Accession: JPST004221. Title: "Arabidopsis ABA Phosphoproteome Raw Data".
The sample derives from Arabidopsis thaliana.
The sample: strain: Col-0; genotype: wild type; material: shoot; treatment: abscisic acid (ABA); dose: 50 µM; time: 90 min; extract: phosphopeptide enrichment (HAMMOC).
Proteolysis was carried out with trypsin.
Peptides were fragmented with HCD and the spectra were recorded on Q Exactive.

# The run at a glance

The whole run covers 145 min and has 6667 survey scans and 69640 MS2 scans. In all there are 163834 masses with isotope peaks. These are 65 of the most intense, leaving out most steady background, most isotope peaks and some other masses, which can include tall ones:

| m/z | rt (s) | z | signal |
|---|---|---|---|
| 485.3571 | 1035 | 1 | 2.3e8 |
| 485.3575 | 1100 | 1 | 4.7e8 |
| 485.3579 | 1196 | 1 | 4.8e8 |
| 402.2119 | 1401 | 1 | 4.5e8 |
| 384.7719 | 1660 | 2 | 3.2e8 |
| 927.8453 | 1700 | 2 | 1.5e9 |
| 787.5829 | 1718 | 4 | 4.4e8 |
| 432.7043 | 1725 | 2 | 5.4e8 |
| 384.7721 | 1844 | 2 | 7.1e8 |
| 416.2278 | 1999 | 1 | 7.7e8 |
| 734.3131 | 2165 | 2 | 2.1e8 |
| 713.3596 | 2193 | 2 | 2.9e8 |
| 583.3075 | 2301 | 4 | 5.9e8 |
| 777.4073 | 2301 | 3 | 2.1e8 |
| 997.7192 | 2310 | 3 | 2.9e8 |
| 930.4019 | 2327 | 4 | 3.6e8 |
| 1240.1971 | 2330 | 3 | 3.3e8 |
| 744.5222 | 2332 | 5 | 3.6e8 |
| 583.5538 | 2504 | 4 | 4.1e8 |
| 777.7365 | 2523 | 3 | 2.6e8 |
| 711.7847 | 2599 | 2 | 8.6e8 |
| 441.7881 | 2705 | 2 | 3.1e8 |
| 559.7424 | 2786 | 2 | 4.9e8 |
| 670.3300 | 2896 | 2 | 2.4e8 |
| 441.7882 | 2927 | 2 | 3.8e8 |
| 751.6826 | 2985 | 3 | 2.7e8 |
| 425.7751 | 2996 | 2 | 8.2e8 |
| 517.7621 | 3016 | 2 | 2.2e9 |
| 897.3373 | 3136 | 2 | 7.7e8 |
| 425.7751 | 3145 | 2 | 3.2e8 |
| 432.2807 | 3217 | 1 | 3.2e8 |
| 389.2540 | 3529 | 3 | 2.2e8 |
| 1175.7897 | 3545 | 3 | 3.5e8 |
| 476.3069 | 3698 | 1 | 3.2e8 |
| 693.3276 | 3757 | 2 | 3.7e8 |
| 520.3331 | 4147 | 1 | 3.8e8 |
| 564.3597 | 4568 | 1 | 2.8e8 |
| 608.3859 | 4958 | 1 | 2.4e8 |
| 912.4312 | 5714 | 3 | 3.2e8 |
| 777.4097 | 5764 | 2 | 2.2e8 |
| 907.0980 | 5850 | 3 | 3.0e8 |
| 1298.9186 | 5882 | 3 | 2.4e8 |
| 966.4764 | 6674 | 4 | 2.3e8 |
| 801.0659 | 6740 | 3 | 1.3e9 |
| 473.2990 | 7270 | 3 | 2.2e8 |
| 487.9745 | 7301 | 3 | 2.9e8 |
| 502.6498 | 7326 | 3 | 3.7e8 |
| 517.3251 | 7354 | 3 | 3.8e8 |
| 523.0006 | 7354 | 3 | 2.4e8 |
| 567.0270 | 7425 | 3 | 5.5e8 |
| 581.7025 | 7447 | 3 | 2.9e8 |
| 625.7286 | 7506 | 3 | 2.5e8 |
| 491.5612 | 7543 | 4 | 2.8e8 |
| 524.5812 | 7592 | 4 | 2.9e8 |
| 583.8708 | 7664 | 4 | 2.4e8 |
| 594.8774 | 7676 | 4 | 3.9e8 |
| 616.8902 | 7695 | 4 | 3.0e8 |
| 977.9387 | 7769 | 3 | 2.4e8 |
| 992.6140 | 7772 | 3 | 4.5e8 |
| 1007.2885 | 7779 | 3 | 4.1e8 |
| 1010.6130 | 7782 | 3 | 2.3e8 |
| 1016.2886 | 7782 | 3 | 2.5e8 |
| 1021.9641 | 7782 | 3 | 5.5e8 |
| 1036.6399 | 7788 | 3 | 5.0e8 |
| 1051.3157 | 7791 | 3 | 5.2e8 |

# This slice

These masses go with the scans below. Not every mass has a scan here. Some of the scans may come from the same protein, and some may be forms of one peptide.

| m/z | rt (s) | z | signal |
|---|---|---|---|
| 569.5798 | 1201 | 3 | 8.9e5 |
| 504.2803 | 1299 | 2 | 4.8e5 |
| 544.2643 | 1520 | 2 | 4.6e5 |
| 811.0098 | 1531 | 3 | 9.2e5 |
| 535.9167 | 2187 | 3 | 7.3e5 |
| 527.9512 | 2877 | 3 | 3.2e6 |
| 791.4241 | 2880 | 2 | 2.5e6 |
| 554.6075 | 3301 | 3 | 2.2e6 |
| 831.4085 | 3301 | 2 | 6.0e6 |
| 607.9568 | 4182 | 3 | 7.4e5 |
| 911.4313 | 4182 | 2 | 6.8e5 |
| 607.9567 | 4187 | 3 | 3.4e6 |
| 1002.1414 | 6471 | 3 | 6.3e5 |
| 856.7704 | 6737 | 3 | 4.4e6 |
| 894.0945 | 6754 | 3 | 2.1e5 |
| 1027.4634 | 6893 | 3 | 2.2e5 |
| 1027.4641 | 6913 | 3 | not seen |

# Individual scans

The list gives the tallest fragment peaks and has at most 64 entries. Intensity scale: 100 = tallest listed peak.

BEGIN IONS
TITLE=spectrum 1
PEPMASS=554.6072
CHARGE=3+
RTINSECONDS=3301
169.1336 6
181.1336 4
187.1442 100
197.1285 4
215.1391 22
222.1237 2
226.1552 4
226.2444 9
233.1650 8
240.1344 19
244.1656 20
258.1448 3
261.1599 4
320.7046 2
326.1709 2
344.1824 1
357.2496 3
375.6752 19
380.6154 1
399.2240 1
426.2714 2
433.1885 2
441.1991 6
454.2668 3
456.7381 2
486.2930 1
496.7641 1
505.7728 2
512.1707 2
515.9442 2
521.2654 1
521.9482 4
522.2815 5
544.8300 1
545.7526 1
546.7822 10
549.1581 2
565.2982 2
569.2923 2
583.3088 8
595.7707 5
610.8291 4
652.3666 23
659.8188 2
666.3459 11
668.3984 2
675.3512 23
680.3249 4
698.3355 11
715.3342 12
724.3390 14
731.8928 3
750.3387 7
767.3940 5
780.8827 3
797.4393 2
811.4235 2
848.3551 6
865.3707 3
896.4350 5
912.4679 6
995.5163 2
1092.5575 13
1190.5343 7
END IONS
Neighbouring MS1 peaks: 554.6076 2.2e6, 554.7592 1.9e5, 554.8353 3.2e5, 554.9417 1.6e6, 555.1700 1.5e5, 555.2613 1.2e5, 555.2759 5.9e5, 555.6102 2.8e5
Candidate sequences:
1. TIEKPVEDPS[+79.9663]ELPK, probability 99%
Protein: Glutamine synthetase, chloroplastic/mitochondrial (GLN2, Q43127)
Peak labels:
a2 187.14
b2-H2O 197.13
b2 215.14
y2-H2O 226.16
int(EK-H2O) 240.13
y2 244.17
int(EK) 258.14
b3-H2O 326.17
b3 344.18
y3 357.25
y6(2+) 375.68
b7(2+) 399.22
y7(2+) 433.19
int(PVED) 441.20
b4-H2O 454.27
b8(2+) 456.74
y4 486.29
p-H3PO4(3+) 521.95
p-H3PO4(3+) isotope 522.28
y10-H3PO4(2+) 546.78
y10(2+) 595.77
y11-H3PO4(2+) 610.83
y6-H3PO4 652.37
y11(2+) 659.82
b6 668.40
y12-H3PO4(2+) 675.35
y12-H2O(2+) 715.33
y12(2+) 724.34
y13-H3PO4(2+) 731.89
y6 750.34
y7-H3PO4 767.39
y13(2+) 780.88
b7 797.44
y7 865.37
y8-H3PO4 896.44
b8 912.47
y10-H3PO4 1092.56
y10 1190.53

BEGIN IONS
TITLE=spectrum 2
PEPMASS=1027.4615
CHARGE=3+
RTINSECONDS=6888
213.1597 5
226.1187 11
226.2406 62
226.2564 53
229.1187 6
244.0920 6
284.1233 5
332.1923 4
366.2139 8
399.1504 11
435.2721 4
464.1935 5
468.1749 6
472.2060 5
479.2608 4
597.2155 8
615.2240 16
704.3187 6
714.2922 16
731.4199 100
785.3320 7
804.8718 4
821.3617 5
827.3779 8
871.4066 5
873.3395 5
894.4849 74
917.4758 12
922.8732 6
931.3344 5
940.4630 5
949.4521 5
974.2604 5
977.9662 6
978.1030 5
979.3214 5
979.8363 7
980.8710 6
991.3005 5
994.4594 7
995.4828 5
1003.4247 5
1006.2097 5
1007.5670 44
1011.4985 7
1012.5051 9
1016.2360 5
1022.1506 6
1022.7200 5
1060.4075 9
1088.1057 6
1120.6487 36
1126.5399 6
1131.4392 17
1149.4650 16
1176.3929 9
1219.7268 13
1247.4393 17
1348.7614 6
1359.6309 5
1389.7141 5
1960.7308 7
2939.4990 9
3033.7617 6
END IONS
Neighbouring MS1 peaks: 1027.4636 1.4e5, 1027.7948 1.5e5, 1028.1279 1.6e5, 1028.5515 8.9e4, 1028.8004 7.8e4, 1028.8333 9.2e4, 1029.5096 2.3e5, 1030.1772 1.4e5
Candidate sequences:
1. WNYDGS[+79.9663]STGQAPGEDSEVILYPQAIFR, probability 40%
2. WNYDGSS[+79.9663]TGQAPGEDSEVILYPQAIFR, probability 35%
3. WNYDGSST[+79.9663]GQAPGEDSEVILYPQAIFR, probability 15%
Protein: Glutamine synthetase, chloroplastic/mitochondrial (GLN2, Q43127)
Peak labels for the leading candidate:
int(VI) 213.16
int(PQ) 226.12
int(EV) 229.12
int(PGE) 284.12
y6(2+) 366.21
int(PGED) 399.15
y3 435.27
b3 464.19
int(PGEDSE) 615.22
y6 731.42
y7 894.48
y16(2+) 917.48
y8 1007.57
y9 1120.65
b11-H3PO4 1149.47
b10 1176.39
y10 1219.73
b11 1247.44
y11 1348.76
b18 1960.73

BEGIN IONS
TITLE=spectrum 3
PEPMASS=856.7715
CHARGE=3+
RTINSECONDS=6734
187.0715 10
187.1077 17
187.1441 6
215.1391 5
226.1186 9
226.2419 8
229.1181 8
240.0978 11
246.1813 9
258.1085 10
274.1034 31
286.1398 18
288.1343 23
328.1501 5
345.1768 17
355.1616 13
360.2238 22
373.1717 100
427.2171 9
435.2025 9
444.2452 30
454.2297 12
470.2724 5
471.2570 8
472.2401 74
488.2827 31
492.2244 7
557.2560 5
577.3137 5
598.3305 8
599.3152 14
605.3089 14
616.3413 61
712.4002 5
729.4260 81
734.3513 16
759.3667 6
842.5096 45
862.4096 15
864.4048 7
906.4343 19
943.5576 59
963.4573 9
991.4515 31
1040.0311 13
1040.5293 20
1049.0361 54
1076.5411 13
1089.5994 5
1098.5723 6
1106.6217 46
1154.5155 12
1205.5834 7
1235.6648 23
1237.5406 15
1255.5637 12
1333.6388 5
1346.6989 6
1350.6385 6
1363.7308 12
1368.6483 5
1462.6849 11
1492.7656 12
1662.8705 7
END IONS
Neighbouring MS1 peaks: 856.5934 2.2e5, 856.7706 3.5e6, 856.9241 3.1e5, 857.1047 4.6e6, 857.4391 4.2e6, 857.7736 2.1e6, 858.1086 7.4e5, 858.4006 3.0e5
Candidate sequences:
1. VSGEVPW[+3.9949]FGIEQEYTLLQQNVK, probability 90%
Protein: Glutamine synthetase, chloroplastic/mitochondrial (GLN2, Q43127)
Peak labels:
int(GE) 187.07
b2 187.11
int(TL-CO) 187.14
int(TL) 215.14
b3-H2O 226.12
int(EV) 229.12
int(EQ-H2O) 240.10
y2 246.18
int(EQ) 258.11
int(SGE) 274.10
int(GEV) 286.14
int(PW[+3.9949]) 288.13
a4 345.18
b4-H2O 355.16
y3 360.22
b4 373.17
int(PW[+3.9949]F) 435.20
a5 444.25
b5-H2O 454.23
y4-H2O 470.27
y4-NH3 471.26
b5 472.24
y4 488.28
int(PW[+3.9949]FG) 492.22
y5-NH3 599.32
int(PW[+3.9949]FGI) 605.31
y5 616.34
y6-NH3 712.40
y6 729.43
int(PW[+3.9949]FGIE) 734.35
b7 759.37
y7 842.51
b8 906.43
y8 943.56
b9 963.46
y17-H2O(2+) 1040.03
y17-NH3(2+) 1040.53
y17(2+) 1049.04
b10 1076.54
y9-NH3 1089.60
y18(2+) 1098.57
y9 1106.62
b11 1205.58
y10 1235.66
b12 1333.64
y11-NH3 1346.70
y11 1363.73
b13 1462.68
y12 1492.77
y14 1662.87

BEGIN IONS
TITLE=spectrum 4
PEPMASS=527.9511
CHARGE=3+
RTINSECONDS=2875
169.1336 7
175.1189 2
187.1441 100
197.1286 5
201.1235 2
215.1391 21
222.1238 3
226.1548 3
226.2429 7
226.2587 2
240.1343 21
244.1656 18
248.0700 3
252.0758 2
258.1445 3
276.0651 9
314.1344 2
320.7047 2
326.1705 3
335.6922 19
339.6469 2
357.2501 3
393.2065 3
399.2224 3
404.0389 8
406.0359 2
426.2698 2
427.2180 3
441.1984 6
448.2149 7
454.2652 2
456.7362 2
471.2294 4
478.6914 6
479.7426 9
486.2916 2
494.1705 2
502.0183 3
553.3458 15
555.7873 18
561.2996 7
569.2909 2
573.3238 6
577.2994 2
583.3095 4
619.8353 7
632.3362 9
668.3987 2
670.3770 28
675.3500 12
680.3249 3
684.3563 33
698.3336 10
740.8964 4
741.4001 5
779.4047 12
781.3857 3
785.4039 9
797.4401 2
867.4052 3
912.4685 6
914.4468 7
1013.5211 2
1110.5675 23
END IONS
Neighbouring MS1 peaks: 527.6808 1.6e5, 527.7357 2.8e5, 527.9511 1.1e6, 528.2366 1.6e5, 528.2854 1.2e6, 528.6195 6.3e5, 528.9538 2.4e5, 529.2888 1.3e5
Relative to scan 1, this peptide measures about 79.97 Da lighter. Recurring here: scan 1's b6, b7, b7(2+), b8, b8(2+), y2, y3 and y4. Shifted by that mass, divided by the ion's charge: scan 1's y6 to 670.38, y6(2+) to 335.69, y7 to 785.40, y7(2+) to 393.21, y10 to 1110.57.
Candidate sequences:
1. TIEKPVEDPSELPK, probability 99%
Protein: Glutamine synthetase, chloroplastic/mitochondrial (GLN2, Q43127)
Peak labels:
a2 187.14
b2-H2O 197.13
b2 215.14
y2-H2O 226.15
int(EK-H2O) 240.13
y2 244.17
int(EK) 258.14
int(PSE) 314.13
b3-H2O 326.17
y6(2+) 335.69
y3 357.25
y7(2+) 393.21
b7(2+) 399.22
int(PSEL) 427.22
int(PVED) 441.20
b4-H2O 454.27
b8(2+) 456.74
y4 486.29
y10(2+) 555.79
y5 573.32
y11(2+) 619.84
b6 668.40
y6 670.38
y12-H2O(2+) 675.35
y12(2+) 684.36
y13(2+) 740.90
y13(2+) isotope 741.40
y7 785.40
b7 797.44
b8 912.47
y8 914.45
y9 1013.52
y10 1110.57

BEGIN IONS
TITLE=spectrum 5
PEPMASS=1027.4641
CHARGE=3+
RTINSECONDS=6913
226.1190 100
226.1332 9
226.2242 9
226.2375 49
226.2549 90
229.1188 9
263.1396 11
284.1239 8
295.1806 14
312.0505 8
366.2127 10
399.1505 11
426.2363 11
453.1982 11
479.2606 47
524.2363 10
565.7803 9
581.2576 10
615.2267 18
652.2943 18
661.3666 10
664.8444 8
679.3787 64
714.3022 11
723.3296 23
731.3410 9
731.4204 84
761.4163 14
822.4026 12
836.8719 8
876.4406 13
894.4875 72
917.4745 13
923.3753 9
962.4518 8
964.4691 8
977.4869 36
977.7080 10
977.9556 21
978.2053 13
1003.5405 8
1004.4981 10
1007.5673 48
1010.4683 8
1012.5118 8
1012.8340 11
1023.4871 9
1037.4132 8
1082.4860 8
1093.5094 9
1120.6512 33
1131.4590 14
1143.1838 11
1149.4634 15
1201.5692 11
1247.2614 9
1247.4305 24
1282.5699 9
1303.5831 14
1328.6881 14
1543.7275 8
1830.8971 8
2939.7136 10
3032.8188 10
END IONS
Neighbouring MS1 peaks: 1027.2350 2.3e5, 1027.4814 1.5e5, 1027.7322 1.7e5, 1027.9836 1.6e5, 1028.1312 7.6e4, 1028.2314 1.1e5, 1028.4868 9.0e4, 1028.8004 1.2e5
Candidate sequences:
1. WNYDGS[+79.9663]STGQAPGEDSEVILYPQAIFR, probability 25%
2. WNYDGSS[+79.9663]TGQAPGEDSEVILYPQAIFR, probability 20%
3. WNYDGSST[+79.9663]GQAPGEDSEVILYPQAIFR, probability 5%
Protein: Glutamine synthetase, chloroplastic/mitochondrial (GLN2, Q43127), if the peptide is right
Peak labels for the leading candidate:
int(APG) 226.12
int(PGE) 284.12
y6(2+) 366.21
int(PGED) 399.15
int(PGEDSE) 615.23
y6 731.42
y7 894.49
y16(2+) 917.47
y8 1007.57
y9 1120.65
b11-H3PO4 1149.46
b11 1247.43

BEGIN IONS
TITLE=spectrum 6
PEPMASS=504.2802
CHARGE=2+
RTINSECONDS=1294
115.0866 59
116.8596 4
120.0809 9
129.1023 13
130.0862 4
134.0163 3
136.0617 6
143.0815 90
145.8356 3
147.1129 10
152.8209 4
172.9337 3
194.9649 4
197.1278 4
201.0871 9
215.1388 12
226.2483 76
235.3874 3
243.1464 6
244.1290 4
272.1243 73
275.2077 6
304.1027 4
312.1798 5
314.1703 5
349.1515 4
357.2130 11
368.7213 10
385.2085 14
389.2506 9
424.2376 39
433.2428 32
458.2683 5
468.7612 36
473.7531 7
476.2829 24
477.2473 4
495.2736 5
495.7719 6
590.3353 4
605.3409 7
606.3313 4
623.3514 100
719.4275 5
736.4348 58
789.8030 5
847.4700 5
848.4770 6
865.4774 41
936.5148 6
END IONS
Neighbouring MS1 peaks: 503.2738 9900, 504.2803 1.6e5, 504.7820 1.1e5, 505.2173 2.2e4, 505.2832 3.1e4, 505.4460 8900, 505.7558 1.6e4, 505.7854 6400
Candidate sequences:
1. AAEIFSNKK, probability 99%
Protein: Glutamine synthetase, chloroplastic/mitochondrial (GLN2, Q43127)
Peak labels:
a2 115.09
immonium F 120.08
y1-H2O 129.10
y1-NH3 130.09
b2 143.08
y1 147.11
int(AE) 201.09
int(NK) 243.15
a3 244.13
b3 272.12
y2 275.21
y5(2+) 312.18
int(AEI) 314.17
int(FSN) 349.15
a4 357.21
y6(2+) 368.72
b4 385.21
y3 389.25
y7-H2O(2+) 424.24
y7(2+) 433.24
y4-H2O 458.27
y8(2+) 468.76
y4 476.28
int(FSNK) 477.25
p-H2O(2+) 495.27
p-NH3(2+) 495.77
y5-H2O 605.34
y5 623.35
y6 736.43
y7-H2O 847.47
y7 865.48
y8 936.51

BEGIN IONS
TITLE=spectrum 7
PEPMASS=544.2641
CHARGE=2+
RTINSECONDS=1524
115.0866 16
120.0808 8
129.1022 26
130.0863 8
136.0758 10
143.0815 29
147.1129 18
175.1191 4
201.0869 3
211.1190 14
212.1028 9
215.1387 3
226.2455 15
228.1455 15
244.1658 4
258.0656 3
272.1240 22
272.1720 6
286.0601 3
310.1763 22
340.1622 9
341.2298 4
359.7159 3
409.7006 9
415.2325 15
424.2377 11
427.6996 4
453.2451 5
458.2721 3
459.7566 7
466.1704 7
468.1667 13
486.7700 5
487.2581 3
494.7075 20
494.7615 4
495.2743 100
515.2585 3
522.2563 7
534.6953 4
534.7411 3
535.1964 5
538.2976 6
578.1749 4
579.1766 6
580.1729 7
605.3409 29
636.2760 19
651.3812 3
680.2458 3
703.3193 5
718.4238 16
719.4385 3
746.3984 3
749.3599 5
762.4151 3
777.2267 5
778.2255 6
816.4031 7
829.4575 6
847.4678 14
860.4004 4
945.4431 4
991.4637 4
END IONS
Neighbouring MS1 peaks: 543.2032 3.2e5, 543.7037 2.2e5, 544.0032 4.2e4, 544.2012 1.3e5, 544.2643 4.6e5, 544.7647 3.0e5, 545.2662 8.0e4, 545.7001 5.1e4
Compared with scan 6, the neutral mass is about 79.97 Da heavier. Recurring here: that scan's b2, b3 and y1. Shifted by that mass: that scan's y5 to 703.32, y6 to 816.40, y7 to 945.44.
Candidate sequences:
1. AAEIFS[+79.9663]NKK, probability 99%
Protein: Glutamine synthetase, chloroplastic/mitochondrial (GLN2, Q43127)
Peak labels:
a2 115.09
immonium F 120.08
y1-H2O 129.10
y1-NH3 130.09
b2 143.08
y1 147.11
int(AE) 201.09
b3 272.12
y6-H3PO4(2+) 359.72
y7-H3PO4(2+) 424.24
y4-H3PO4 458.27
y8-H3PO4(2+) 459.76
p-H3PO4(2+) 495.27
y5-H3PO4 605.34
y5 703.32
y6-H3PO4 718.42
y6 816.40
y7-H3PO4 847.47
y7 945.44

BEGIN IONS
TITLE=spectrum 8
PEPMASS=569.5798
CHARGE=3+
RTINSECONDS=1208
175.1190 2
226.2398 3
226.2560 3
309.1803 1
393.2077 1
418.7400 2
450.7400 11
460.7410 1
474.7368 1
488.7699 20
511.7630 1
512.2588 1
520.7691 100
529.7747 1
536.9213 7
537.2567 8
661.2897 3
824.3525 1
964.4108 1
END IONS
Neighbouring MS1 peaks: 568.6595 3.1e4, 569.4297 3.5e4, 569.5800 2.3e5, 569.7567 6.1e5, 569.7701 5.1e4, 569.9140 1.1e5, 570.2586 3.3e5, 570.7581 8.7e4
Candidate sequences:
1. HKEHIS[+79.9663]AYGEGNER, probability 90%
Protein: Glutamine synthetase, chloroplastic/mitochondrial (GLN2, Q43127) (or a close relative)
Peak labels:
y1 175.12
b7-H3PO4(2+) 393.21
b8-H3PO4(2+) 474.74
p-H3PO4(3+) 536.92
p-H3PO4(3+) isotope 537.26
y6 661.29
y7 824.35
y9-H3PO4 964.41

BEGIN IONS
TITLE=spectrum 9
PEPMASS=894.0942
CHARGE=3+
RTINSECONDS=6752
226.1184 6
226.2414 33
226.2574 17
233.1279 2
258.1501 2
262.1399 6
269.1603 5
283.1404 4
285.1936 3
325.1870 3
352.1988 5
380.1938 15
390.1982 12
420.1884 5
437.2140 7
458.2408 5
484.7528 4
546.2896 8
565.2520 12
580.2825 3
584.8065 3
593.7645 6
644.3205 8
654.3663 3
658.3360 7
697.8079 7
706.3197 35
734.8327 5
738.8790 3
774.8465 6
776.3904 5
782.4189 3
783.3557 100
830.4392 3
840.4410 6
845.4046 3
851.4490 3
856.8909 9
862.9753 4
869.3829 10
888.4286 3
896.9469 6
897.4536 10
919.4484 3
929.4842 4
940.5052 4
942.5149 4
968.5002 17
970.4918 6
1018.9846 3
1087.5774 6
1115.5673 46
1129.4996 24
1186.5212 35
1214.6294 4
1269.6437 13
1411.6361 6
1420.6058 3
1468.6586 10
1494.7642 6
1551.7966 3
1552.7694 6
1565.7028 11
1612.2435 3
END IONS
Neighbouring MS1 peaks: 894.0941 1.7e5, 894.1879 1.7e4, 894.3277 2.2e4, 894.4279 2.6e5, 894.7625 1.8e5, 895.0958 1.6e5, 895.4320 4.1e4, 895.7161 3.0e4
Candidate sequences:
1. W[+3.9949]PLGWPVGAFPGPQGPYYC[+57.0215]GVGADK, probability 65%
2. WPLGW[+3.9949]PVGAFPGPQGPYYC[+57.0215]GVGADK, probability 20%
Protein: Glutamine synthetase, chloroplastic/mitochondrial (GLN2, Q43127), if the peptide is right
Peak labels for the leading candidate:
int(PQ) 226.12
y2 262.14
int(GPQ) 283.14
int(PVGA) 325.19
int(PGPQ) 380.19
y4 390.20
int(PGPQG) 437.21
b4 458.24
y6 546.29
y10(2+) 565.25
y11(2+) 593.76
b5 644.32
y13-NH3(2+) 697.81
y7 706.32
y14(2+) 734.83
y15-NH3(2+) 774.85
y15(2+) 783.36
b7 840.44
y16(2+) 856.89
y8 869.38
a9 940.51
b9 968.50
y20(2+) 1018.98
a10 1087.58
b10 1115.57
y10 1129.50
y11 1186.52
b12 1269.64
y13 1411.64
y14 1468.66
b14 1494.76
y15 1565.70

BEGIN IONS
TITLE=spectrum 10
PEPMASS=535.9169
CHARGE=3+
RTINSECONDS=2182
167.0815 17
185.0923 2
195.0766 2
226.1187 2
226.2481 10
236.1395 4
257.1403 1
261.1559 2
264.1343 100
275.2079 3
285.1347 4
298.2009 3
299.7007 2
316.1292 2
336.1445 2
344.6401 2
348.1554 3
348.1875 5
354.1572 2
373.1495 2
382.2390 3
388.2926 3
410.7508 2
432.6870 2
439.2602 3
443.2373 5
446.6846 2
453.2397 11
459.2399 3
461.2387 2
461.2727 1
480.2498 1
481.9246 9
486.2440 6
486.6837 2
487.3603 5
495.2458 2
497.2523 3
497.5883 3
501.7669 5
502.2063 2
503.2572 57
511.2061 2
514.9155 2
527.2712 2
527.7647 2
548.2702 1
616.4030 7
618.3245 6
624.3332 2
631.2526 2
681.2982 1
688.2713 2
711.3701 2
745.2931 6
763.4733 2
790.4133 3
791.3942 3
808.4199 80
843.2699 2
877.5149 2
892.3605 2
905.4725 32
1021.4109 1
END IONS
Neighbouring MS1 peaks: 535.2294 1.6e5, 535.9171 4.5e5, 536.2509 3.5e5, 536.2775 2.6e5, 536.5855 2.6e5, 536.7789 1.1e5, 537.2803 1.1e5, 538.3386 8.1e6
Candidate sequences:
1. S[+79.9663]M[+15.9949]REEGGFEVIKK, probability 99%
Protein: Glutamine synthetase, chloroplastic/mitochondrial (GLN2, Q43127)
Peak labels:
y2 275.21
y5-H2O(2+) 299.70
b5-H3PO4(2+) 316.13
b6-H3PO4(2+) 344.64
b7-H3PO4(2+) 373.15
y6(2+) 382.24
y3 388.29
y7(2+) 410.75
y8(2+) 439.26
b8-H3PO4(2+) 446.68
y12(3+) 480.25
y4 487.36
b4-H3PO4 502.21
p-H3PO4(3+) 503.26
b9-H3PO4(2+) 511.21
y5 616.40
b5-H3PO4 631.25
b6-H3PO4 688.27
b7-H3PO4 745.29
y6 763.47
b7 843.27
y8 877.51
b8-H3PO4 892.36
b9-H3PO4 1021.41

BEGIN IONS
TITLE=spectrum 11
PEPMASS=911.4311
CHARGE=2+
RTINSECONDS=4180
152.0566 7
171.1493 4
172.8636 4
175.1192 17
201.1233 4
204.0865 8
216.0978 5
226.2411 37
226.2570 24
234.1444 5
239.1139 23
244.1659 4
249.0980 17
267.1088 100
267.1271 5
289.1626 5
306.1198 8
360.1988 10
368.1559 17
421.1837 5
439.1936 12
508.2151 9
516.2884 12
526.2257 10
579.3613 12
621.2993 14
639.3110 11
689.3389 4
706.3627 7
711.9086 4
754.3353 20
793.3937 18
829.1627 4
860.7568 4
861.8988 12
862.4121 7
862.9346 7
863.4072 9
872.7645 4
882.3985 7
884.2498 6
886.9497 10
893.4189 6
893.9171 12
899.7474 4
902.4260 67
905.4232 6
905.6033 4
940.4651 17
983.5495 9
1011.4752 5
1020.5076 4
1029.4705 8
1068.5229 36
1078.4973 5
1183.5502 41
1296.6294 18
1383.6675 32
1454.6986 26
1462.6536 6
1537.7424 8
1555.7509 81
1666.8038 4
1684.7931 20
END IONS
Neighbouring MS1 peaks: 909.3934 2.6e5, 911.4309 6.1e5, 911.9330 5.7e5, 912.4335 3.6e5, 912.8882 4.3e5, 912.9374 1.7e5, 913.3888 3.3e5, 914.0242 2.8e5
Candidate sequences:
1. HETASIDQFSW[+3.9949]GVANR, probability 90%
Protein: Glutamine synthetase, chloroplastic/mitochondrial (GLN2, Q43127)
Peak labels:
y1 175.12
int(SI) 201.12
a2 239.11
b2-H2O 249.10
b2 267.11
y2 289.16
y3 360.20
b3 368.16
b4-H2O 421.18
b4 439.19
b5-H2O 508.22
y5 516.29
b5 526.23
b6-H2O 621.30
b6 639.31
y6-NH3 689.34
y6 706.36
b7 754.34
y7 793.39
b8 882.40
p-H2O(2+) 902.43
y8 940.47
b9 1029.47
y9 1068.52
y10 1183.55
y11 1296.63
y12 1383.67
y13 1454.70
b13 1462.65
y14-H2O 1537.74
y14 1555.75
y15 1684.79

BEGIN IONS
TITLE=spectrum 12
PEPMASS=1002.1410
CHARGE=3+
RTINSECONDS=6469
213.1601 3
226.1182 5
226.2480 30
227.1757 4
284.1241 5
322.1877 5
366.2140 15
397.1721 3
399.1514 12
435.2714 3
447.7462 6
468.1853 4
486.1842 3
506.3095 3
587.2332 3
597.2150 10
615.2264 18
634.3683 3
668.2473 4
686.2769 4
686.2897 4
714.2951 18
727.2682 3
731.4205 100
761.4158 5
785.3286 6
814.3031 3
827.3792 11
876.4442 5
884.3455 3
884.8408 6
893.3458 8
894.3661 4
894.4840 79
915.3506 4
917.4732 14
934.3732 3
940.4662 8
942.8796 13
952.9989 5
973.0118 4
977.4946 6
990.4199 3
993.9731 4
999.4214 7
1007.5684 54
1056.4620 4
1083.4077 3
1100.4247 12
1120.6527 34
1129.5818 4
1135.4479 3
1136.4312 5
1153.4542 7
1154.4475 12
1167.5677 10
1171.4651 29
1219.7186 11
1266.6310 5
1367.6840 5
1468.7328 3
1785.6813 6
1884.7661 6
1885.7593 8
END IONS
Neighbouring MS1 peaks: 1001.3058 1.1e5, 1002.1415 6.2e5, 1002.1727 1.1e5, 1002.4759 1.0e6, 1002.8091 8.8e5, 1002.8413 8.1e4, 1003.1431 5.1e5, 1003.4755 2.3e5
Candidate sequences:
1. W[+3.9949]NYDGSSTGQAPGEDSEVILYPQAIFR, probability 85%
Protein: Glutamine synthetase, chloroplastic/mitochondrial (GLN2, Q43127)
Peak labels:
int(VI) 213.16
int(PQ) 226.12
int(IL) 227.18
int(PGE) 284.12
y2 322.19
y6(2+) 366.21
int(PGED) 399.15
y3 435.27
y7(2+) 447.75
b3 468.19
int(PGEDS) 486.18
y4 506.31
int(PGEDSE) 615.23
y5 634.37
b6 727.27
y6 731.42
b7 814.30
y7 894.48
b8 915.35
y16(2+) 917.47
y17(2+) 953.00
y8 1007.57
b10-NH3 1083.41
b10 1100.42
y9 1120.65
b11-H2O 1153.45
b11-NH3 1154.45
b11 1171.47
y10 1219.72
b17 1785.68
b18 1884.77
b18 isotope 1885.76

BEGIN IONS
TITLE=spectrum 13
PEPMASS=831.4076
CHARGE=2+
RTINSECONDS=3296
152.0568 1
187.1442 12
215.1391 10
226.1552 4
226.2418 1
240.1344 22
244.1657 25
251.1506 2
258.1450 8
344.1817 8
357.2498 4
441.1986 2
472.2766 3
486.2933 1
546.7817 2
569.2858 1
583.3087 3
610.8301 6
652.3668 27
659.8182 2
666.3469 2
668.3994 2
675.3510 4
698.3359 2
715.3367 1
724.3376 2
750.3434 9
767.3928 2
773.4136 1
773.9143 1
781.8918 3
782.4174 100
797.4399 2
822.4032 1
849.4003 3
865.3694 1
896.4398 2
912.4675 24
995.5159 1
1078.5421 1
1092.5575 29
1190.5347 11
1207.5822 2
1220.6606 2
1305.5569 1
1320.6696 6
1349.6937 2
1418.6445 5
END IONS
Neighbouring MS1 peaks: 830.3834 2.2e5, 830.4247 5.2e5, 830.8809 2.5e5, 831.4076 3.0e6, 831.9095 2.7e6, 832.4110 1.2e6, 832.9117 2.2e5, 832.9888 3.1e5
Same neutral mass as scan 1, in a different charge state and at about the same time. Recurring here: scan 1's y2, y3, y4, y6, y7, y10, y11(2+) and y12(2+).
Candidate sequences:
1. TIEKPVEDPS[+79.9663]ELPK, probability 99%
Protein: Glutamine synthetase, chloroplastic/mitochondrial (GLN2, Q43127)
Peak labels:
a2 187.14
b2 215.14
y2-H2O 226.16
int(EK-H2O) 240.13
y2 244.17
int(EK) 258.15
b3 344.18
y3 357.25
int(PVED) 441.20
b4 472.28
y4 486.29
y10-H3PO4(2+) 546.78
y11-H3PO4(2+) 610.83
y6-H3PO4 652.37
y11(2+) 659.82
b6 668.40
y12-H3PO4(2+) 675.35
y12-H2O(2+) 715.34
y12(2+) 724.34
y6 750.34
y7-H3PO4 767.39
p-H3PO4(2+) 782.42
b7 797.44
p-H2O(2+) 822.40
y7 865.37
y8-H3PO4 896.44
b8 912.47
b10-H3PO4 1078.54
y10-H3PO4 1092.56
y10 1190.53
b11-H3PO4 1207.58
y11-H3PO4 1220.66
b11 1305.56
b12-H3PO4 1320.67
y12-H3PO4 1349.69
b12 1418.64

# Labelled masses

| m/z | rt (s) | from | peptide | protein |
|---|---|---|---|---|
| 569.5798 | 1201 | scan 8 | HKEHIS[+79.9663]AYGEGNER | GLN2 (or a close relative) |
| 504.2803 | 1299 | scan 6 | AAEIFSNKK | GLN2 |
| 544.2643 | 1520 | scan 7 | AAEIFS[+79.9663]NKK | GLN2 |
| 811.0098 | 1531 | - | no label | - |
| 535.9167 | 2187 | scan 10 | S[+79.9663]M[+15.9949]REEGGFEVIKK | GLN2 |
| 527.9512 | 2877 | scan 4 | TIEKPVEDPSELPK | GLN2 |
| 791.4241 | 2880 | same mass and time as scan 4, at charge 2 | TIEKPVEDPSELPK | GLN2 |
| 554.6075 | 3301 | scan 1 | TIEKPVEDPS[+79.9663]ELPK | GLN2 |
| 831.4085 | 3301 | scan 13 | TIEKPVEDPS[+79.9663]ELPK | GLN2 |
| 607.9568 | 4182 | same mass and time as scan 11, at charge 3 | HETASIDQFSW[+3.9949]GVANR | GLN2 |
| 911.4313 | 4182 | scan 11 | HETASIDQFSW[+3.9949]GVANR | GLN2 |
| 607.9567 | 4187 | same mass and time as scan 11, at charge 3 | HETASIDQFSW[+3.9949]GVANR | GLN2 |
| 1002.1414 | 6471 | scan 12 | W[+3.9949]NYDGSSTGQAPGEDSEVILYPQAIFR | GLN2 |
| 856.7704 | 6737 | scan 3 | VSGEVPW[+3.9949]FGIEQEYTLLQQNVK | GLN2 |
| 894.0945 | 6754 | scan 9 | W[+3.9949]PLGWPVGAFPGPQGPYYC[+57.0215]GVGADK (uncertain) | GLN2, if the peptide is right |
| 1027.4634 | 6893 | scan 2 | WNYDGS[+79.9663]STGQAPGEDSEVILYPQAIFR (site uncertain) | GLN2 |
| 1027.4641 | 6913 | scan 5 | WNYDGS[+79.9663]STGQAPGEDSEVILYPQAIFR (only a guess) | GLN2, if the peptide is right |

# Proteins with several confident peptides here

- Scans 1, 2, 3, 4, 6, 7, 8, 10, 11, 12 and 13: 7 peptides of Glutamine synthetase, chloroplastic/mitochondrial (GLN2, Q43127). These scans cover residues 97-137, 168-198, 314-326, 335-348 and 354-369 of its 430 residues. 1 of the peptides could also come from a close relative. Scans 5 and 9 may belong here too.